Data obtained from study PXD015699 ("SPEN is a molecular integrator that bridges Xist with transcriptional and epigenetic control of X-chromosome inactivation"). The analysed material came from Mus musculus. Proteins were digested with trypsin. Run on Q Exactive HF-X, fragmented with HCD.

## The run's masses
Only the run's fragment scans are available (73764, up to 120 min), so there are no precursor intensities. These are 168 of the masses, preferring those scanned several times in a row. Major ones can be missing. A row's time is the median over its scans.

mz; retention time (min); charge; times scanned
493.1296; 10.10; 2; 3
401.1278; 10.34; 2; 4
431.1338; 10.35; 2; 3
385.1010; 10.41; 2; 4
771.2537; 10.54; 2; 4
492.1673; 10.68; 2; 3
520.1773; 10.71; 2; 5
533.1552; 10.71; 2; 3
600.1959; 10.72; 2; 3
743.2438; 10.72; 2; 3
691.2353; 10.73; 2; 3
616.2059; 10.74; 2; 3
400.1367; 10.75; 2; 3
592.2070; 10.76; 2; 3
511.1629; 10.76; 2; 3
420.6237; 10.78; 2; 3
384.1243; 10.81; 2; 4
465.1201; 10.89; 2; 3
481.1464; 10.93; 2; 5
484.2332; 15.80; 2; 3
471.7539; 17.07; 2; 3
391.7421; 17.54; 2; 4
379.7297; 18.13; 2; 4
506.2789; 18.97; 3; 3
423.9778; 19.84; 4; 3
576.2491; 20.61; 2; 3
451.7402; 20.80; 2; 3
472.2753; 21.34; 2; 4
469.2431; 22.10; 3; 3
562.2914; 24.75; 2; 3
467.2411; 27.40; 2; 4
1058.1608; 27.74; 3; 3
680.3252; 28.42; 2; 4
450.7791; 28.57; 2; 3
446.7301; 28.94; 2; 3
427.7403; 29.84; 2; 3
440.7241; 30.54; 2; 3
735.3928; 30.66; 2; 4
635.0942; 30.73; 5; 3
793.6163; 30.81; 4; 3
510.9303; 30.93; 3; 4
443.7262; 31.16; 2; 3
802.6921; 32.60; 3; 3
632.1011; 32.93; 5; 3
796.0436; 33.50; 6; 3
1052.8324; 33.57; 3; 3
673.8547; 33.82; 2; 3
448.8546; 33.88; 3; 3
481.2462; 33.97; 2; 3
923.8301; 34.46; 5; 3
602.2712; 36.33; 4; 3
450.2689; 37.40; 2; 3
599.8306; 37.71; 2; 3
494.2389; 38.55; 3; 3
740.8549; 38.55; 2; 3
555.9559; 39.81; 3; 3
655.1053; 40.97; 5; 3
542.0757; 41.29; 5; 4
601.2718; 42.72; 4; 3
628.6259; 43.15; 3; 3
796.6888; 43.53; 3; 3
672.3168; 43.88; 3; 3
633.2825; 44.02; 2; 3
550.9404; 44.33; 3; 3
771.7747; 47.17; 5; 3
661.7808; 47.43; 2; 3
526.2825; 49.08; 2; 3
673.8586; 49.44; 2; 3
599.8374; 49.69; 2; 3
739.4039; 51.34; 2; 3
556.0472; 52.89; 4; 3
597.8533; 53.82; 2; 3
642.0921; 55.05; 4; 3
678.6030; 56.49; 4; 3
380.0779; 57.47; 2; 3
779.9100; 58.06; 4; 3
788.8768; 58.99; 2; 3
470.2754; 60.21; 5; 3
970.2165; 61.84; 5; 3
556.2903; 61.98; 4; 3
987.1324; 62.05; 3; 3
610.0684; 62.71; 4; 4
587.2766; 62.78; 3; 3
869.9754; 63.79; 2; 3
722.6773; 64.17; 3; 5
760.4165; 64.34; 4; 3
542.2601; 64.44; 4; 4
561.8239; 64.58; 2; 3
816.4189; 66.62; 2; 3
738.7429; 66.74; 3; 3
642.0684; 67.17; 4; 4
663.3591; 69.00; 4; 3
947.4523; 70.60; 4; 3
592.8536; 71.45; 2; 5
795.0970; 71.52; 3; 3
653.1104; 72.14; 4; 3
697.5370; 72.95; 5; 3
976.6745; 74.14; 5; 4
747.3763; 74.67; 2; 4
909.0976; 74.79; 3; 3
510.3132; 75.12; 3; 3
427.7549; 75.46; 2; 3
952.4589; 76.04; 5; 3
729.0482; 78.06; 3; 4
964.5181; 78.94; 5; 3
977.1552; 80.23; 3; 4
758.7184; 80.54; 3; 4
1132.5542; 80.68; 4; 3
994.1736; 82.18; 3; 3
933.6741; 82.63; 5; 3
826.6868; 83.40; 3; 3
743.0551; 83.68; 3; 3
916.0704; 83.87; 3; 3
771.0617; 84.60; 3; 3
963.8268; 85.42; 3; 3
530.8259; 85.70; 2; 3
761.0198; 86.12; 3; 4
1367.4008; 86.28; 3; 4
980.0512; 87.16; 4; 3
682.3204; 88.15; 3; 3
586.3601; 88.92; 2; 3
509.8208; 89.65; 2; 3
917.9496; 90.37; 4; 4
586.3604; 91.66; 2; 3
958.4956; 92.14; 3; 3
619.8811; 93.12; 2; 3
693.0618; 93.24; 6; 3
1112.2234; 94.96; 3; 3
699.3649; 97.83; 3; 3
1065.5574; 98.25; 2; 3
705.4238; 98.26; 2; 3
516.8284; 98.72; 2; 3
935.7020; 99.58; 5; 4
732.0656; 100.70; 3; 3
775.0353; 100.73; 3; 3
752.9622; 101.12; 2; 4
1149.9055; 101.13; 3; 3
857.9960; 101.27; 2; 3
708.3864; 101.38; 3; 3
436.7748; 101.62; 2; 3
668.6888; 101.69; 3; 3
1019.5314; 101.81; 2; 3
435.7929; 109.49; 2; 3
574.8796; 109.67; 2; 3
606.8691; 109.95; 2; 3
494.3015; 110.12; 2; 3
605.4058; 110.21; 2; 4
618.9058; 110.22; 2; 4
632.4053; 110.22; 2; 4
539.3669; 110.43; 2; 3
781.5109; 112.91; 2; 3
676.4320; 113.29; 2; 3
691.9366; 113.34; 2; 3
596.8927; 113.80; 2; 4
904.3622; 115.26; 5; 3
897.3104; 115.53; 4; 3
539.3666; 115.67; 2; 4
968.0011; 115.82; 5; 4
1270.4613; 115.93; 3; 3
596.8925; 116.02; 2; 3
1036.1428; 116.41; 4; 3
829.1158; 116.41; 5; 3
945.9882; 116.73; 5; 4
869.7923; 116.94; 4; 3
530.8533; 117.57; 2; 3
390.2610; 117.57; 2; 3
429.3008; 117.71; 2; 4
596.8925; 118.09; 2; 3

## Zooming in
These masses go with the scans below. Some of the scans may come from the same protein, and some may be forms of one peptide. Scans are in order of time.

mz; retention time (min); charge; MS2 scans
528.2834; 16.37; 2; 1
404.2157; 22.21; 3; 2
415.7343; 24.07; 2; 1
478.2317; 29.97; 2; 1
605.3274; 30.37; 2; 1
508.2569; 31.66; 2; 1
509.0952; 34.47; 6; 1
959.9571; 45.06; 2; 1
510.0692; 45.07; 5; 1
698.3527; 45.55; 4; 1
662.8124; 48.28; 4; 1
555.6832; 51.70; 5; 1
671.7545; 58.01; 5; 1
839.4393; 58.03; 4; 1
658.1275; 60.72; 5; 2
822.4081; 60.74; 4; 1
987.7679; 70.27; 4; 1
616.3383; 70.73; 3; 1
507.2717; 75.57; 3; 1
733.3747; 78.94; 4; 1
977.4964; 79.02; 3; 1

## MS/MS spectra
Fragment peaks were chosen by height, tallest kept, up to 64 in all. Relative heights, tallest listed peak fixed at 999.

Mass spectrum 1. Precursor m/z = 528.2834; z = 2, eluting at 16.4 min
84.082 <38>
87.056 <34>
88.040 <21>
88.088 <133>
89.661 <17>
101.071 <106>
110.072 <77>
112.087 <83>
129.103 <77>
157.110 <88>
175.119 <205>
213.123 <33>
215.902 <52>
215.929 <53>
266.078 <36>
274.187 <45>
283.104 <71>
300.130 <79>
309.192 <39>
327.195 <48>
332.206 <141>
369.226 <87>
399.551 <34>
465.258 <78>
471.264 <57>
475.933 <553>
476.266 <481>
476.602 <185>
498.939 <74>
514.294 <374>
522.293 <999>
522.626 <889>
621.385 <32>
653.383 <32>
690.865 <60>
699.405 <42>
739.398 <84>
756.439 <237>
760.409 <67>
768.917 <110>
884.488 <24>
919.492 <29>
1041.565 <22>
Marked peaks:
- 84.082: immonium K-NH3
- 87.056: a(1)
- 101.071: immonium Q
- 112.087: immonium R-NH3
- 157.110: y(1)-H2O
- 175.119: y(1)
- 274.187: y(2)
- 283.104: b(3)-NH3
- 300.130: b(3)
- 471.264: y(9)++
- 699.405: y(6)
- 739.398: y(7)-NH3
- 756.439: y(7)
- 884.488: y(8)
Top hit: NGQGEPAKVR, probability 90%
Source protein: Peptidyl-prolyl cis-trans isomerase NIMA-interacting 1 (Pin1, Q9QUR7)

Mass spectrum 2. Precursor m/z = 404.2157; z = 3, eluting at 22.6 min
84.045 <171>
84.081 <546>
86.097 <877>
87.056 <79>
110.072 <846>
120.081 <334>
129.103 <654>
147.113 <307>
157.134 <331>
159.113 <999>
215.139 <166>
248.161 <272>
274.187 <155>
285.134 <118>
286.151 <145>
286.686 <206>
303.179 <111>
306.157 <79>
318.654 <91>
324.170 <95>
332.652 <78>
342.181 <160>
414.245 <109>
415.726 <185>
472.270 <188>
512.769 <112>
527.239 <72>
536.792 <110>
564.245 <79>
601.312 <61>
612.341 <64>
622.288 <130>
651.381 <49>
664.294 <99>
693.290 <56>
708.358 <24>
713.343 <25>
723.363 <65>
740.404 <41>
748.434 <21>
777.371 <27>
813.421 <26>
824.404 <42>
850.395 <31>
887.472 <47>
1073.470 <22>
Marked peaks:
- 84.045: immonium Q-NH3
- 84.081: immonium K-NH3
- 86.097: immonium L/I
- 87.056: immonium N
- 110.072: immonium H
- 120.081: immonium F
- 129.103: y(1)-H2O
- 147.113: y(1)
- 159.113: a(2)
- 215.139: IT internal
- 248.161: y(2)
- 285.134: HF internal
- 306.157: b(3)-H2O
- 324.170: b(3)
- 342.181: y(8)+++
- 512.769: y(8)++
- 527.239: HFQN internal
- 612.341: y(5)
- 713.343: b(6)
- 740.404: y(6)
- 850.395: b(7)
- 887.472: y(7)
Top hit: SVHFQNHITK, probability 99%
Source protein: Zinc finger protein 532 (Zfp532, S4R2I9)

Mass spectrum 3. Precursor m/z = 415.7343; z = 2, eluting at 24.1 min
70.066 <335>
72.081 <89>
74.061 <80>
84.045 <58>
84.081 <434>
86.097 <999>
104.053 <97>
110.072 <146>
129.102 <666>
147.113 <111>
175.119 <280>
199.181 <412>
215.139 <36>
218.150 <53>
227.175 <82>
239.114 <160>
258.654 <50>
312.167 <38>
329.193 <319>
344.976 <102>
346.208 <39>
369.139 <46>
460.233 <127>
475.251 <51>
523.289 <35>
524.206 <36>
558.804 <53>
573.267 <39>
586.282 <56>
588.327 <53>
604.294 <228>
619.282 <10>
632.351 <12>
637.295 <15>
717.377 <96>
Marked peaks:
- 84.045: immonium E-H2O
- 84.081: immonium K-NH3
- 86.097: immonium L/I
- 129.102: y(1)-H2O
- 147.113: y(1)
- 199.181: a(2)
- 218.150: y(2)
- 227.175: b(2)
- 346.208: y(3)
- 475.251: y(4)
- 586.282: y(5)-H2O
- 604.294: y(5)
- 717.377: y(6)
Top hit: LLEEQAK, probability 95%
Source protein: Citron Rho-interacting kinase (Cit, P49025) (or a close relative)

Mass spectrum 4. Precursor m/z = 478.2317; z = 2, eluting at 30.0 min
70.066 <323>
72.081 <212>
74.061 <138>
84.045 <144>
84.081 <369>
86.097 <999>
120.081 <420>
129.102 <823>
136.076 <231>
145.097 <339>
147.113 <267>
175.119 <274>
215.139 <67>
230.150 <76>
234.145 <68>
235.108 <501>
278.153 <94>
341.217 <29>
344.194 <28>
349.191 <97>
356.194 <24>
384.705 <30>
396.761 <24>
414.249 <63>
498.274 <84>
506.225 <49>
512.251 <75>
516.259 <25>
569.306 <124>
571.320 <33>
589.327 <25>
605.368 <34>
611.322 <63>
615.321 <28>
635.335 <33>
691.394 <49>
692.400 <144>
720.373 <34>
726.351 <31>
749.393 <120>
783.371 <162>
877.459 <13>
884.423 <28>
Marked peaks:
- 72.081: immonium V
- 74.061: immonium T
- 84.081: immonium K-NH3
- 129.102: y(1)-H2O
- 136.076: immonium Y
- 145.097: a(2)
- 147.113: y(1)
- 278.153: y(2)
- 349.191: y(3)
- 512.251: y(4)
- 611.322: y(5)
- 726.351: y(6)
- 783.371: y(7)
- 884.423: y(8)
Top hit: ATGDVYAMK, probability 99%
Source protein: Citron Rho-interacting kinase (Cit, P49025)

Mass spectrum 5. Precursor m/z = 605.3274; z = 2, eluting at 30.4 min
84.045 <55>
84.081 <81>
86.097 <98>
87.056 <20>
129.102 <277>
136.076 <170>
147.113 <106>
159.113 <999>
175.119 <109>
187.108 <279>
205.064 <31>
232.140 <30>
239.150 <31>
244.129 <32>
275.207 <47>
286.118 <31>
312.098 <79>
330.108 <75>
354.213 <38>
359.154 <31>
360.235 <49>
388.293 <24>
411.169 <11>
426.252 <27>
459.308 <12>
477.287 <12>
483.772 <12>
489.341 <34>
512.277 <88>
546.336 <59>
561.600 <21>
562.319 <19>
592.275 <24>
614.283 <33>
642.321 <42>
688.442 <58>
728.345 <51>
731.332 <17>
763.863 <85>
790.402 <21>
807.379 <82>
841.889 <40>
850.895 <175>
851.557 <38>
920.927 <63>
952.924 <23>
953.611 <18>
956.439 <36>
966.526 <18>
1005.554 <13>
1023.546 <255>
Marked peaks:
- 84.045: immonium Q-NH3
- 84.081: immonium K-NH3
- 86.097: immonium L/I
- 129.102: y(1)-H2O
- 136.076: immonium Y
- 147.113: y(1)
- 159.113: a(2)
- 187.108: b(2)
- 244.129: b(3)
- 275.207: y(2)
- 359.154: b(4)
- 388.293: y(3)
- 426.252: y(7)++
- 483.772: y(8)++
- 489.341: y(4)
- 512.277: y(9)++
- 688.442: y(6)
- 966.526: y(8)
- 1023.546: y(9)
Top hit: SVGDYAQTLKK, probability 99%
Source protein: Transmembrane protein 209 (Tmem209, Q8BRG8)

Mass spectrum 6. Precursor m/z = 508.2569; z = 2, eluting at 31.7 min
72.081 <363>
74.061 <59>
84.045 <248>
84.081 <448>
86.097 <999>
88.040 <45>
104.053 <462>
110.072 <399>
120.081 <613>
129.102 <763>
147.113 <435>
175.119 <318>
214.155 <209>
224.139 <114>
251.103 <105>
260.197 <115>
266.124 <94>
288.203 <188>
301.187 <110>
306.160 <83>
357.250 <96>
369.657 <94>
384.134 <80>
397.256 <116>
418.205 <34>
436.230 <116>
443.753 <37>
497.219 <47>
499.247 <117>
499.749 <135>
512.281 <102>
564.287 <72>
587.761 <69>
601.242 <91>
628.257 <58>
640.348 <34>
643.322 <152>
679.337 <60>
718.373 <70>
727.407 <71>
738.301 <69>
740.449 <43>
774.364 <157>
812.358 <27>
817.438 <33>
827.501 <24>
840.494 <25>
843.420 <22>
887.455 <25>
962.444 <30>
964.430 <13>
Marked peaks:
- 84.045: immonium Q-NH3
- 84.081: immonium K-NH3
- 86.097: immonium L/I
- 88.040: immonium D
- 104.053: immonium M
- 110.072: immonium H
- 129.102: y(1)-H2O
- 147.113: y(1)
- 214.155: a(2)
- 224.139: b(2)-H2O
- 260.197: y(2)
- 369.657: b(6)-H2O++
- 384.134: MDH internal
- 397.256: y(3)
- 497.219: MDHI internal
- 499.247: prec-H2O++
- 499.749: prec-H2O++ iso1
- 512.281: y(4)
- 601.242: b(5)-H2O
- 643.322: y(5)
- 738.301: b(6)-H2O
- 774.364: y(6)
- 887.455: y(7)
Top hit: QLMMDHIK, probability 99%
Source protein: Zinc finger protein 532 (Zfp532, S4R2I9)

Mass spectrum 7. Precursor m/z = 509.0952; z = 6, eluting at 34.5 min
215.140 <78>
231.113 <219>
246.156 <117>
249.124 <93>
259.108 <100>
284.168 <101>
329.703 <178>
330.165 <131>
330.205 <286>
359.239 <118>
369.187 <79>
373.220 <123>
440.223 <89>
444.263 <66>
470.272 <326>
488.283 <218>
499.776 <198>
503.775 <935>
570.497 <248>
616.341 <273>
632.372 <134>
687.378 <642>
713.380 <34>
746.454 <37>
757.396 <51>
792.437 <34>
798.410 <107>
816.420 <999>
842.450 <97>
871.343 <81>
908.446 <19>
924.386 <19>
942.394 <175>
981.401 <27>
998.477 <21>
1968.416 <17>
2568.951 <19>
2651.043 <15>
Marked peaks: no ion series assigned
Top hit: none found

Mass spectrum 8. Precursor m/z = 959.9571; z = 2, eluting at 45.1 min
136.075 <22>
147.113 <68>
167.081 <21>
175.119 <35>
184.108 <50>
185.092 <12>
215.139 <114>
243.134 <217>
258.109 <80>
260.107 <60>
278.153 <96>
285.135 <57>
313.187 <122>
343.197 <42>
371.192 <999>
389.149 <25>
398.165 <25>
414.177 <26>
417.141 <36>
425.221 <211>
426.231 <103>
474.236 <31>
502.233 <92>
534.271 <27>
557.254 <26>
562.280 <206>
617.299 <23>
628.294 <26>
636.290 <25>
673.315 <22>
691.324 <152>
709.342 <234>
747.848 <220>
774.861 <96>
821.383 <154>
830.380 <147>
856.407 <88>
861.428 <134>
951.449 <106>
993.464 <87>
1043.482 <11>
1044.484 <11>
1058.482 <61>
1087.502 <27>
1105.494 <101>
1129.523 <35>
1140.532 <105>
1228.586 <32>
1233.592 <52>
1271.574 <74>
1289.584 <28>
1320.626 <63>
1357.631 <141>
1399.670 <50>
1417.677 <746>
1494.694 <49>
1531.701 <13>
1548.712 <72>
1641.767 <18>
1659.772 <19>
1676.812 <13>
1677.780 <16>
Marked peaks:
- 147.113: y(1)
- 167.081: PS-H2O internal
- 185.092: PS internal
- 215.139: a(2)
- 243.134: b(2)
- 258.109: EQ internal
- 260.107: QM internal
- 278.153: y(2)
- 285.135: HF internal
- 313.187: PSK internal
- 343.197: a(3)
- 371.192: b(3)
- 389.149: EQM internal
- 414.177: EHF internal
- 425.221: y(3)
- 474.236: a(4)
- 502.233: b(4)
- 557.254: PSKED internal
- 562.280: y(4)
- 617.299: y(10)++
- 628.294: PSKEDA internal
- 673.315: y(5)-H2O
- 691.324: y(5)
- 709.342: y(12)++
- 747.848: b(13)++
- 774.861: y(13)++
- 821.383: b(14)++
- 830.380: y(14)-NH3++
- 861.428: y(7)
- 951.449: prec-NH3++
- 1058.482: b(9)
- 1105.494: y(9)
- 1129.523: b(10)
- 1228.586: b(11)
- 1233.592: y(10)
- 1320.626: y(11)
- 1357.631: b(12)
- 1399.670: y(12)-H2O
- 1417.677: y(12)
- 1494.694: b(13)
- 1531.701: y(13)-NH3
- 1548.712: y(13)
- 1641.767: b(14)
Top hit: LEQMPSKEDAVEHFMK, probability 99%
Source protein: Poly [ADP-ribose] polymerase (Parp1, Q921K2)

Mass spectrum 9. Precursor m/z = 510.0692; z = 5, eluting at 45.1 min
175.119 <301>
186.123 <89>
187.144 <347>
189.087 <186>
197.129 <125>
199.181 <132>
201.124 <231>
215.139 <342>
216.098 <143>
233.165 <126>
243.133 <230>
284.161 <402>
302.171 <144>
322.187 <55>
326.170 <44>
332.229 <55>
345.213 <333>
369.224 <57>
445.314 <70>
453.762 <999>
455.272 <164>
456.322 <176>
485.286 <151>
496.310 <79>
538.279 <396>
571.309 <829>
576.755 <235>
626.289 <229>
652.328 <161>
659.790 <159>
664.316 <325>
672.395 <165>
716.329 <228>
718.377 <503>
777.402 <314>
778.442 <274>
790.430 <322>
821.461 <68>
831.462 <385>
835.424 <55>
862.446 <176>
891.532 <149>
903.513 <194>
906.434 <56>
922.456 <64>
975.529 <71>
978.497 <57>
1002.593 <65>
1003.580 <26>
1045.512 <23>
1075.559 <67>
Marked peaks:
- 201.124: b(2)
- 332.229: y(3)
- 445.314: y(4)
- 716.329: b(14)++
- 790.430: y(7)
- 903.513: y(8)
- 922.456: b(18)++
- 1002.593: y(9)
Top hit: LSNADIHGVHSENGLVLSEELGKK, probability 90%
Source protein: OTU domain-containing protein 4 (Otud4, B2RRE7)

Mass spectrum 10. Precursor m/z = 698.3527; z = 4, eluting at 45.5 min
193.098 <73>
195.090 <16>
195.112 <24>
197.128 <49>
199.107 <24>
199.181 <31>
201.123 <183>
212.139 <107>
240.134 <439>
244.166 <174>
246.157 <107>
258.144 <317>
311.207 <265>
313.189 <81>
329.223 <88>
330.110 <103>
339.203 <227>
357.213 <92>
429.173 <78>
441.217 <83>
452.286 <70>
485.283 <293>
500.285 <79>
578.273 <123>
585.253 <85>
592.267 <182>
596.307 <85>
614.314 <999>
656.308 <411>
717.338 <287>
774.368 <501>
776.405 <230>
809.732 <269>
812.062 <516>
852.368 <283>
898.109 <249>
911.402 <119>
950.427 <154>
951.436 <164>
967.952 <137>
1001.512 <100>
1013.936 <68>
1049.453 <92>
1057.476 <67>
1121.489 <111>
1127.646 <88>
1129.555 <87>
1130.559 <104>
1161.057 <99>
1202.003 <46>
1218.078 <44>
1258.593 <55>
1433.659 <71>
Marked peaks:
- 201.123: TV internal
- 240.134: b(3)-H2O
- 258.144: b(3)
- 313.189: PSK internal
- 339.203: b(4)-H2O
- 357.213: b(4)
- 441.217: y(3)
- 452.286: b(5)-H2O
- 485.283: b(10)++
- 578.273: y(4)
- 717.338: y(12)++
- 774.368: y(20)+++
- 812.062: y(21)+++
- 911.402: y(15)++
- 967.952: y(16)++
- 1121.489: y(9)
- 1161.057: y(20)++
- 1258.593: y(22)-NH3++
- 1433.659: y(12)
Top hit: VGTVIGSNKLEQMPSKEDAVEHFM[Oxidation]K, probability 90%
Source protein: Poly [ADP-ribose] polymerase (Parp1, Q921K2)

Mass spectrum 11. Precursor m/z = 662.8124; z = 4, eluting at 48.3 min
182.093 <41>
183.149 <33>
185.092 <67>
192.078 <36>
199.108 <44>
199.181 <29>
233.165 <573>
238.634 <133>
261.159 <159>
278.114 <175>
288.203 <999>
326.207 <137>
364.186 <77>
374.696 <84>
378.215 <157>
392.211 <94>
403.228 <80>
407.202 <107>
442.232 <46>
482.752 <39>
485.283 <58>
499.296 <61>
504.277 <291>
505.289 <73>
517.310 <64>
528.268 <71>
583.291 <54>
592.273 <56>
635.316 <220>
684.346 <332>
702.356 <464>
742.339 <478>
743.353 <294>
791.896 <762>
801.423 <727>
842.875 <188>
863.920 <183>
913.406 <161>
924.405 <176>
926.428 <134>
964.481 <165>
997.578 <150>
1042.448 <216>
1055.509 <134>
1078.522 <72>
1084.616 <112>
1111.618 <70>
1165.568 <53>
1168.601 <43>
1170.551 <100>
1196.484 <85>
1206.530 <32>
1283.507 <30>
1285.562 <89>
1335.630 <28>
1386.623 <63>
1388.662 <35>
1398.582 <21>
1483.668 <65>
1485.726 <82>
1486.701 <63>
Marked peaks:
- 185.092: SP internal
- 199.108: PT internal
- 278.114: YN internal
- 288.203: y(2)
- 364.186: TVY internal
- 392.211: b(7)-H2O++
- 403.228: y(3)
- 407.202: b(3)
- 442.232: PTDK internal
- 482.752: b(8)++
- 504.277: y(4)
- 583.291: b(10)++
- 635.316: y(5)
- 684.346: b(6)-H2O
- 702.356: b(6)
- 742.339: y(12)++
- 801.423: b(7)
- 842.875: y(14)++
- 913.406: y(7)
- 924.405: y(15)++
- 964.481: b(8)
- 1042.448: y(8)
- 1078.522: b(9)
- 1165.568: b(10)
- 1170.551: y(9)
- 1285.562: y(10)
- 1386.623: y(11)
- 1483.668: y(12)
Top hit: YRSPPTVYNSPTDKEDYMTDLR, probability 99%
Source protein: Transmembrane protein 209 (Tmem209, Q8BRG8)

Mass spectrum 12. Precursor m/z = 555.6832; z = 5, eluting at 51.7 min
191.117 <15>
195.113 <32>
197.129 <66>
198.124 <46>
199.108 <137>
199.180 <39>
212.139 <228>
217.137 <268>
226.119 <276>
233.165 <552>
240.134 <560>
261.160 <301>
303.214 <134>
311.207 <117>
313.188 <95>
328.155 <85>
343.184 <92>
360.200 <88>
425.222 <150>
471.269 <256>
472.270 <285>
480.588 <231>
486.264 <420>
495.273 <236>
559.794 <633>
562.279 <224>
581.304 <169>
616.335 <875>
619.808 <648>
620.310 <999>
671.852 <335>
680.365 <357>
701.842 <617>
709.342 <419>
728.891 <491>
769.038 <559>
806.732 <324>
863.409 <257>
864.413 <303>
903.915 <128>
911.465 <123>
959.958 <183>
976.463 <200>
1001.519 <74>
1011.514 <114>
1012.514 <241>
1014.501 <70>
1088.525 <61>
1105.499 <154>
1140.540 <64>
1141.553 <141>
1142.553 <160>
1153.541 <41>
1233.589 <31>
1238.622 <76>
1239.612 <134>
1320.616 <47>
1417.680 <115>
Compared with scan 10, the neutral mass is about 16.00 Da lighter. Moved by the same mass, divided by the ion's charge: that scan's y(3) to 425.222, y(4) to 562.279, y(9) to 1105.499, y(12) to 1417.680, y(12)++ to 709.342.
Marked peaks:
- 240.134: b(3)-H2O
- 313.188: PSK internal
- 425.222: y(3)
- 562.279: y(4)
- 709.342: y(12)++
- 769.038: y(20)+++
- 806.732: y(21)+++
- 959.958: y(16)++
- 976.463: y(8)
- 1105.499: y(9)
- 1233.589: y(10)
- 1320.616: y(11)
- 1417.680: y(12)
Top hit: VGTVIGSNKLEQMPSKEDAVEHFMK, probability 90%
Source protein: Poly [ADP-ribose] polymerase (Parp1, Q921K2)

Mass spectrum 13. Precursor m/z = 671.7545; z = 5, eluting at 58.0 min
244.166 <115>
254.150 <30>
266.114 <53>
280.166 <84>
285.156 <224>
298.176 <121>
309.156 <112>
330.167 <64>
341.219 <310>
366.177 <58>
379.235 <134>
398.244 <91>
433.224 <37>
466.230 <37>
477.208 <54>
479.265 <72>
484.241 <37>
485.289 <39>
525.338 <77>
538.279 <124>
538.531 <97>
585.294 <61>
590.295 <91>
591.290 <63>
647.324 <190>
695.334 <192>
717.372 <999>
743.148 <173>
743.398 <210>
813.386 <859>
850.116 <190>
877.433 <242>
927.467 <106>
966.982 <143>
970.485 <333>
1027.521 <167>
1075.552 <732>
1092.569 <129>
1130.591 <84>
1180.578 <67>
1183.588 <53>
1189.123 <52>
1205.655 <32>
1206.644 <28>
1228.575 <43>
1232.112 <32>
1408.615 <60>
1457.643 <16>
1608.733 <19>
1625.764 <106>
Marked peaks:
- 280.166: PLS-H2O internal
- 285.156: NLG internal
- 298.176: PLS internal
- 309.156: PPN internal
- 330.167: b(3)
- 341.219: INL internal
- 366.177: GPPN internal
- 466.230: b(5)-H2O
- 479.265: PPNLG internal
- 484.241: b(5)
- 525.338: PLSVK internal
- 585.294: y(16)+++
- 647.324: y(18)+++
- 695.334: b(7)
- 717.372: y(20)+++
- 813.386: y(15)++
- 877.433: y(16)++
- 970.485: y(18)++
- 1075.552: y(20)++
- 1092.569: b(11)
- 1189.123: y(22)++
- 1205.655: b(12)
- 1228.575: y(11)
- 1608.733: y(15)-NH3
- 1625.764: y(15)
Top hit: SIEGPPNLGINLPLSVKPATQNSANHSREDAK, probability 90%
Source protein: Zinc finger protein 532 (Zfp532, S4R2I9)

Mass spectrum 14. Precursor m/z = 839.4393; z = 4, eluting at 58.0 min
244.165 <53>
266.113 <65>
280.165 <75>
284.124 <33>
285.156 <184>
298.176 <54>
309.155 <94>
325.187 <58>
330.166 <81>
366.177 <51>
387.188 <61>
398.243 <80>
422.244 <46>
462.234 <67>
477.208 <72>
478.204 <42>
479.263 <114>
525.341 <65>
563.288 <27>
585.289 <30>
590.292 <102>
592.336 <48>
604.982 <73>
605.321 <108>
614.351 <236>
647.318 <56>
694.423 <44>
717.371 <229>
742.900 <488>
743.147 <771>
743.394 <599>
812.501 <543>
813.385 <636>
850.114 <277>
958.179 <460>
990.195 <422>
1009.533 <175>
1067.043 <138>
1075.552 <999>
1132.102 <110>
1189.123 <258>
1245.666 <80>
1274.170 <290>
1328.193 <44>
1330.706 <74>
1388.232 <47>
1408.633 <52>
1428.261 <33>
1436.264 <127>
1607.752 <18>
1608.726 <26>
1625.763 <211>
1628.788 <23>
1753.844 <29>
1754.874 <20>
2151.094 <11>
Same neutral mass as scan 13, at another charge and at about the same time. The peaks in common include that scan's b(3), y(15), y(15)++, y(16)+++, y(18)+++, y(20)++, y(20)+++ and y(22)++.
Marked peaks:
- 266.113: EGP-H2O internal
- 280.165: PLS-H2O internal
- 284.124: EGP internal
- 285.156: NLG internal
- 298.176: PLS internal
- 309.155: PPN internal
- 325.187: PNL internal
- 330.166: b(3)
- 366.177: GPPN internal
- 387.188: b(4)
- 398.243: NLGI internal
- 479.263: PPNLG internal
- 525.341: PLSVK internal
- 563.288: b(6)-H2O
- 585.289: y(16)+++
- 647.318: y(18)+++
- 717.371: y(20)+++
- 813.385: y(15)++
- 990.195: y(28)+++
- 1067.043: y(20)-NH3++
- 1075.552: y(20)++
- 1132.102: y(21)++
- 1189.123: y(22)++
- 1245.666: y(23)++
- 1274.170: y(24)++
- 1330.706: y(25)++
- 1436.264: y(27)++
- 1607.752: y(15)-H2O
- 1608.726: y(15)-NH3
- 1625.763: y(15)
- 1753.844: y(16)
Top hit: SIEGPPNLGINLPLSVKPATQNSANHSREDAK, probability 90%
Source protein: Zinc finger protein 532 (Zfp532, S4R2I9)

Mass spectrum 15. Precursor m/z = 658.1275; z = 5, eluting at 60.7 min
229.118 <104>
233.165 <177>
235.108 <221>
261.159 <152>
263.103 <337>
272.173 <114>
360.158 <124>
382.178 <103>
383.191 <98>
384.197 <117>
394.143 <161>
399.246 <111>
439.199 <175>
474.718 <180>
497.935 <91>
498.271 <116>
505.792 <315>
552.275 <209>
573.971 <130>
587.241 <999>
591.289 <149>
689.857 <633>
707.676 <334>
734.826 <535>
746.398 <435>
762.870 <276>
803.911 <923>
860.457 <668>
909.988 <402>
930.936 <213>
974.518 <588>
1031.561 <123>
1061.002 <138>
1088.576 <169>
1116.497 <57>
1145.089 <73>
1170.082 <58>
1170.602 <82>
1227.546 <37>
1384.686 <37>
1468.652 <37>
Marked peaks:
- 229.118: DL internal
- 233.165: IF-CO internal
- 235.108: AY internal
- 261.159: IF internal
- 382.178: b(7)++
- 439.199: b(8)++
- 474.718: b(9)++
- 497.935: y(12)+++
- 498.271: y(12)+++ iso1
- 552.275: y(9)++
- 573.971: y(14)+++
- 689.857: y(11)++
- 734.826: b(13)++
- 746.398: y(12)++
- 803.911: y(13)++
- 860.457: y(14)++
- 909.988: y(15)++
- 974.518: y(16)++
- 1384.686: b(24)++
- 1468.652: b(13)
Top hit: NTHATTHNAYDLEVIDIFKIEREGESQR, probability 90%
Source protein: Poly [ADP-ribose] polymerase (Parp1, Q921K2)

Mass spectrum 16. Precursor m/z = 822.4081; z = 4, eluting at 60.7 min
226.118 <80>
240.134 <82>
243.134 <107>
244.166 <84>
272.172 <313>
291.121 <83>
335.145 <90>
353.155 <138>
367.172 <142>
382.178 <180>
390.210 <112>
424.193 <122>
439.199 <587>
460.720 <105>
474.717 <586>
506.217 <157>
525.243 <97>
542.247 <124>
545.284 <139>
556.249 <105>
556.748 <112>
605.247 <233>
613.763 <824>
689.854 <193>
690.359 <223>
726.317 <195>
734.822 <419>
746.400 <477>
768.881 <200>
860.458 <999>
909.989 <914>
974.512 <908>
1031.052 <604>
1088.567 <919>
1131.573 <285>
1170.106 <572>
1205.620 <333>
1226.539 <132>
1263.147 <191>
The same neutral mass as scan 15, in a different charge state and at about the same time. Shared peaks include scan 15's b(8)++, b(9)++, b(13)++, y(11)++, y(12)++, y(14)++, y(15)++ and y(16)++.
Marked peaks:
- 243.134: LE internal
- 335.145: b(3)-H2O
- 353.155: b(3)
- 382.178: b(7)++
- 390.210: y(3)
- 424.193: b(4)
- 439.199: b(8)++
- 474.717: b(9)++
- 525.243: b(5)
- 556.249: b(10)++
- 556.748: b(10)++ iso1
- 605.247: b(11)-NH3++
- 613.763: b(11)++
- 689.854: y(11)++
- 690.359: y(11)++ iso1
- 726.317: b(13)-NH3++
- 734.822: b(13)++
- 746.400: y(12)++
- 860.458: y(14)++
- 909.989: y(15)++
- 974.512: y(16)++
- 1031.052: y(17)++
- 1088.567: y(18)++
- 1170.106: y(19)++
- 1205.620: y(20)++
Top hit: NTHATTHNAYDLEVIDIFKIEREGESQR, probability 99%
Source protein: Poly [ADP-ribose] polymerase (Parp1, Q921K2)

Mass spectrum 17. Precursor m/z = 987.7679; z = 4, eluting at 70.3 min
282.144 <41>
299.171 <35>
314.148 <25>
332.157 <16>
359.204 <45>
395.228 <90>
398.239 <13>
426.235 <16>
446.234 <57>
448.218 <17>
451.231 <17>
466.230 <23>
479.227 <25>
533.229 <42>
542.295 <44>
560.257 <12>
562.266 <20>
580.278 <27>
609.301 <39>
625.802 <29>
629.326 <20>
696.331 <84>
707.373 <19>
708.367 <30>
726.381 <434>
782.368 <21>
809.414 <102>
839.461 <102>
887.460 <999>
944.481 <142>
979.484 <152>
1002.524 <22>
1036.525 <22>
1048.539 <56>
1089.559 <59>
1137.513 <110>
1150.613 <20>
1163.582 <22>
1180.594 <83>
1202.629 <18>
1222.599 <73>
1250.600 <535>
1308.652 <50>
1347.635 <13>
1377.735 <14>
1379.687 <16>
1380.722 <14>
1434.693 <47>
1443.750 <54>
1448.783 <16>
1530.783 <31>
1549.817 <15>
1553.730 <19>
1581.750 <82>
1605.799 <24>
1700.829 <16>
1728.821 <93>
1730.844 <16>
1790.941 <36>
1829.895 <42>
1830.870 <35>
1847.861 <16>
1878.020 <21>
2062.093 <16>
Marked peaks:
- 282.144: b(3)-NH3
- 299.171: b(3)
- 359.204: y(3)
- 398.239: b(4)
- 446.234: y(4)
- 609.301: y(5)
- 696.331: y(6)
- 809.414: y(7)
- 1180.594: y(11)
- 1308.652: y(12)
- 1377.735: b(13)
- 1448.783: b(14)
- 1878.020: b(18)
- 2062.093: b(20)
Top hit: QAVVQTTPPRDLAATQISPSPPSPSIQGQSVLSYSPSR, probability 90%
Source protein: Transmembrane protein 209 (Tmem209, Q8BRG8)
Probable second peptide in the scan: SDSRSPGSISYLPSFFTK (2+), giving y(3) 395.228, b(5) 533.229, y(4) 542.295, y(5) 629.326, y(6) 726.381, y(7) 839.461, y(8) 1002.524, y(9) 1089.559, b(11) 1137.513, b(12) 1250.600, b(14) 1434.693, y(13) 1443.750, y(14) 1530.783, b(15) 1581.750, b(16) 1728.821

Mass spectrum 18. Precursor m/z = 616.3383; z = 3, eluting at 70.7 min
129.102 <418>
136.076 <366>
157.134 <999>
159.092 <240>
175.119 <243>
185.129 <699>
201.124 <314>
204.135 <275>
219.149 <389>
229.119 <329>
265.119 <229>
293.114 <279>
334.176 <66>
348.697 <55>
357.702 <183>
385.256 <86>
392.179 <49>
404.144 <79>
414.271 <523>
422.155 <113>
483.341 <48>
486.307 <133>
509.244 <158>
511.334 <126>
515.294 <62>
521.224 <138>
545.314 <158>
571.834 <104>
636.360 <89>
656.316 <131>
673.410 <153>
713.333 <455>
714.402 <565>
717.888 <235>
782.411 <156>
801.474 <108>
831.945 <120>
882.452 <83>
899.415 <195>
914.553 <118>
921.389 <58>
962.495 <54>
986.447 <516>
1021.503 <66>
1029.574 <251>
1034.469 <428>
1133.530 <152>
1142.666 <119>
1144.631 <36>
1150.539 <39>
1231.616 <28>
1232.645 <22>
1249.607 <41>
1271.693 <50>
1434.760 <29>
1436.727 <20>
Marked peaks:
- 129.102: y(1)-H2O
- 136.076: immonium Y
- 157.134: a(2)
- 185.129: b(2)
- 201.124: VE-CO internal
- 204.135: y(2)
- 229.119: VE internal
- 265.119: EY-CO internal
- 293.114: EY internal
- 404.144: EYE-H2O internal
- 414.271: y(4)
- 422.155: EYE internal
- 515.294: y(9)++
- 521.224: VEYE internal
- 545.314: y(5)
- 571.834: y(10)++
- 636.360: y(11)++
- 673.410: y(6)
- 717.888: y(12)++
- 782.411: y(13)++
- 801.474: y(7)
- 831.945: y(14)++
- 914.553: y(8)
- 1029.574: y(9)
- 1142.666: y(10)
- 1271.693: y(11)
- 1434.760: y(12)
Top hit: ALVEYEIDLQKMPLGK, probability 99%
Source protein: Poly [ADP-ribose] polymerase (Parp1, Q921K2)
Probable second peptide in the scan: VFSWGFGGYGR (2+), giving y(1) 175.119, b(3) 334.176, y(6) 656.316, y(8) 899.415, y(9) 986.447

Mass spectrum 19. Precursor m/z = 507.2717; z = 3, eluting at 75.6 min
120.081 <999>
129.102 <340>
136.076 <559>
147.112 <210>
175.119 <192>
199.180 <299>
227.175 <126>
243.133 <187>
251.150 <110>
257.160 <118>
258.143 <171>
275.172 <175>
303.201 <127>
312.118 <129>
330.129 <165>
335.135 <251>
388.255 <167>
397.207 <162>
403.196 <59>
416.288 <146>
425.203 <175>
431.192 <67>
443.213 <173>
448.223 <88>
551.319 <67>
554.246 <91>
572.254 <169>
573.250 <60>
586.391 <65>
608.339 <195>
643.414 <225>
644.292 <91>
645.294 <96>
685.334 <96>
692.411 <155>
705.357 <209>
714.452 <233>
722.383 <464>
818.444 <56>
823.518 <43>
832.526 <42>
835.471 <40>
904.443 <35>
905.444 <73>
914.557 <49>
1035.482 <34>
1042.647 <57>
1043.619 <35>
Marked peaks:
- 129.102: y(1)-H2O
- 136.076: immonium Y
- 147.112: y(1)
- 199.180: LI-CO internal
- 227.175: LI internal
- 243.133: LE internal
- 257.160: y(2)-H2O
- 258.143: y(2)-NH3
- 275.172: y(2)
- 312.118: b(3)-H2O
- 330.129: b(3)
- 335.135: NGY internal
- 388.255: y(3)
- 425.203: b(4)-H2O
- 443.213: b(4)
- 551.319: y(4)
- 554.246: b(5)-H2O
- 572.254: b(5)
- 608.339: y(5)
- 685.334: b(6)
- 705.357: y(6)-NH3
- 722.383: y(6)
- 818.444: y(7)-NH3
- 835.471: y(7)
Top hit: EEALELINGYIQK, probability 99%
Source protein: Peptidyl-prolyl cis-trans isomerase NIMA-interacting 1 (Pin1, Q9QUR7)

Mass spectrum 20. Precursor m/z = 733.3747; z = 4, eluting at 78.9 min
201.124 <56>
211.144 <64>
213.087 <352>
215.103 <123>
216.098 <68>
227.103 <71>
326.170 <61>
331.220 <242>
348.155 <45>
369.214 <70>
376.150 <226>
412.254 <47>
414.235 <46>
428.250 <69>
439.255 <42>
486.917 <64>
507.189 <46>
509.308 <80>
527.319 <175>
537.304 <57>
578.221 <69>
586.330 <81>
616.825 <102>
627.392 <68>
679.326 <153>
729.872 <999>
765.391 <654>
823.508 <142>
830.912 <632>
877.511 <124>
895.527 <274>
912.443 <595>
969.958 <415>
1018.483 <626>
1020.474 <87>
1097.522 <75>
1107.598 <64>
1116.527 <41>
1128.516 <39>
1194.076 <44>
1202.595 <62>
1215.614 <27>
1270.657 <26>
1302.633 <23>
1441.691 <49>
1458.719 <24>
Marked peaks:
- 201.124: TV internal
- 211.144: LP internal
- 213.087: PD internal
- 215.103: b(2)
- 227.103: PE internal
- 326.170: PEV internal
- 331.220: y(2)
- 369.214: PIGT internal
- 376.150: PDY internal
- 414.235: b(4)
- 428.250: DAKL internal
- 439.255: PEVL internal
- 486.917: y(12)+++
- 507.189: PDYM internal
- 509.308: b(5)-H2O
- 527.319: b(5)
- 616.825: y(10)++
- 679.326: y(17)+++
- 729.872: y(12)++
- 765.391: y(13)++
- 830.912: y(14)++
- 877.511: b(9)-H2O
- 895.527: b(9)
- 912.443: y(15)++
- 969.958: y(16)++
- 1018.483: y(17)++
- 1097.522: y(19)++
- 1107.598: b(11)
- 1194.076: y(21)-NH3++
- 1202.595: y(21)++
- 1215.614: y(10)-NH3
- 1270.657: b(12)
Top hit: VDAKLPIGTPDYMAPEVLTVMNEDRR, probability 99%
Source protein: Citron Rho-interacting kinase (Cit, P49025)

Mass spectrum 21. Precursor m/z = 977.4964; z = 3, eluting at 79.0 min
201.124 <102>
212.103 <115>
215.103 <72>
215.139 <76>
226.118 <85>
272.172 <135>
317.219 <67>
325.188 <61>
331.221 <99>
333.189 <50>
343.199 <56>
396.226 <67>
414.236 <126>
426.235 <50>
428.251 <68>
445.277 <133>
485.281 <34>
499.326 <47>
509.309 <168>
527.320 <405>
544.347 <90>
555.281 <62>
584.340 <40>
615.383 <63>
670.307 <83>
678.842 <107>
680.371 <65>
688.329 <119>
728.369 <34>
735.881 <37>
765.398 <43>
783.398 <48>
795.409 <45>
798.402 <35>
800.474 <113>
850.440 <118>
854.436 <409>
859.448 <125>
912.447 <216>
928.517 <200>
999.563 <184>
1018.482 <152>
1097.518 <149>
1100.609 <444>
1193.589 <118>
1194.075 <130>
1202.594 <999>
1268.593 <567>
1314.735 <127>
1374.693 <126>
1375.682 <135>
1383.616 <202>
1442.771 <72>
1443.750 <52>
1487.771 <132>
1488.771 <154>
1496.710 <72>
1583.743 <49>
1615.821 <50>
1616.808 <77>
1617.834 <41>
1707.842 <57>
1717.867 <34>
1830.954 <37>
Same neutral mass as scan 20, at another charge and at about the same time. The peaks in common include scan 20's b(4), b(5), y(2), y(13)++, y(15)++, y(17)++, y(19)++ and y(21)++.
Marked peaks:
- 215.103: b(2)
- 331.221: y(2)
- 396.226: b(4)-H2O
- 414.236: b(4)
- 428.251: DAKL internal
- 499.326: a(5)
- 509.309: b(5)-H2O
- 527.320: b(5)
- 728.369: b(14)-NH3++
- 765.398: y(13)++
- 912.447: y(15)++
- 1018.482: y(17)++
- 1097.518: y(19)++
- 1193.589: y(21)-H2O++
- 1194.075: y(21)-NH3++
- 1202.594: y(21)++
Top hit: VDAKLPIGTPDYMAPEVLTVMNEDRR, probability 90%
Source protein: Citron Rho-interacting kinase (Cit, P49025)
Probable second peptide in the scan: SLEDALNRTSSVTLQTITAQNAAVQAVK (3+), giving b(2) 201.124, y(3) 317.219, y(4) 445.277, y(5) 544.347, y(6) 615.383, y(9) 928.517, y(10) 999.563, y(11) 1100.609, y(13) 1314.735, b(13) 1374.693, b(14) 1487.771

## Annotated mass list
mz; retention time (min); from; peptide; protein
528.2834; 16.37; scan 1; NGQGEPAKVR; Pin1
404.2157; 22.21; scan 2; SVHFQNHITK; Zfp532
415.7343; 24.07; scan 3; LLEEQAK; Cit (or a close relative)
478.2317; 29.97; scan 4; ATGDVYAMK; Cit
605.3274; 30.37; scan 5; SVGDYAQTLKK; Tmem209
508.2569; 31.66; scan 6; QLMMDHIK; Zfp532
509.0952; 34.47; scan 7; unlabelled; -
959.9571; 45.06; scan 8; LEQMPSKEDAVEHFMK; Parp1
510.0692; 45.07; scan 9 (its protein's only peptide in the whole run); LSNADIHGVHSENGLVLSEELGKK; Otud4 (rests on one peptide)
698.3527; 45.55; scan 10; VGTVIGSNKLEQMPSKEDAVEHFM[Oxidation]K; Parp1
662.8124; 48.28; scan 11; YRSPPTVYNSPTDKEDYMTDLR; Tmem209
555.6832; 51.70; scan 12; VGTVIGSNKLEQMPSKEDAVEHFMK; Parp1
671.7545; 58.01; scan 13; SIEGPPNLGINLPLSVKPATQNSANHSREDAK; Zfp532
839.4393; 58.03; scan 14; SIEGPPNLGINLPLSVKPATQNSANHSREDAK; Zfp532
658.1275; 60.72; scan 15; NTHATTHNAYDLEVIDIFKIEREGESQR; Parp1
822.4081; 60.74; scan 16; NTHATTHNAYDLEVIDIFKIEREGESQR; Parp1
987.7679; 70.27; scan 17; QAVVQTTPPRDLAATQISPSPPSPSIQGQSVLSYSPSR; Tmem209
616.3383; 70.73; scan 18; ALVEYEIDLQKMPLGK; Parp1
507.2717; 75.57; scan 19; EEALELINGYIQK; Pin1
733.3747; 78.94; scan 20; VDAKLPIGTPDYMAPEVLTVMNEDRR; Cit
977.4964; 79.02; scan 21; VDAKLPIGTPDYMAPEVLTVMNEDRR; Cit

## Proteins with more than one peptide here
- Scans 1 and 19: 2 peptides of Peptidyl-prolyl cis-trans isomerase NIMA-interacting 1 (Pin1, Q9QUR7). These scans cover residues 49-58 and 85-97 of its 165 residues.
- Scans 2, 6, 13 and 14: 3 peptides of Zinc finger protein 532 (Zfp532, S4R2I9). These scans cover residues 819-828, 946-953 and 961-992 of its 1304 residues.
- Scans 3, 4, 20 and 21: 3 peptides of Citron Rho-interacting kinase (Cit, P49025). These scans cover residues 118-126, 251-276 and 1193-1199 of its 2055 residues. 1 of the peptides could also come from a close relative.
- Scans 5, 11 and 17: 3 peptides of Transmembrane protein 209 (Tmem209, Q8BRG8). These scans cover residues 109-146, 219-240 and 278-288 of its 561 residues.
- Scans 8, 10, 12, 15, 16 and 18: 4 peptides of Poly [ADP-ribose] polymerase (Parp1, Q921K2). These scans cover residues 592-616, 685-700 and 820-847 of its 1014 residues.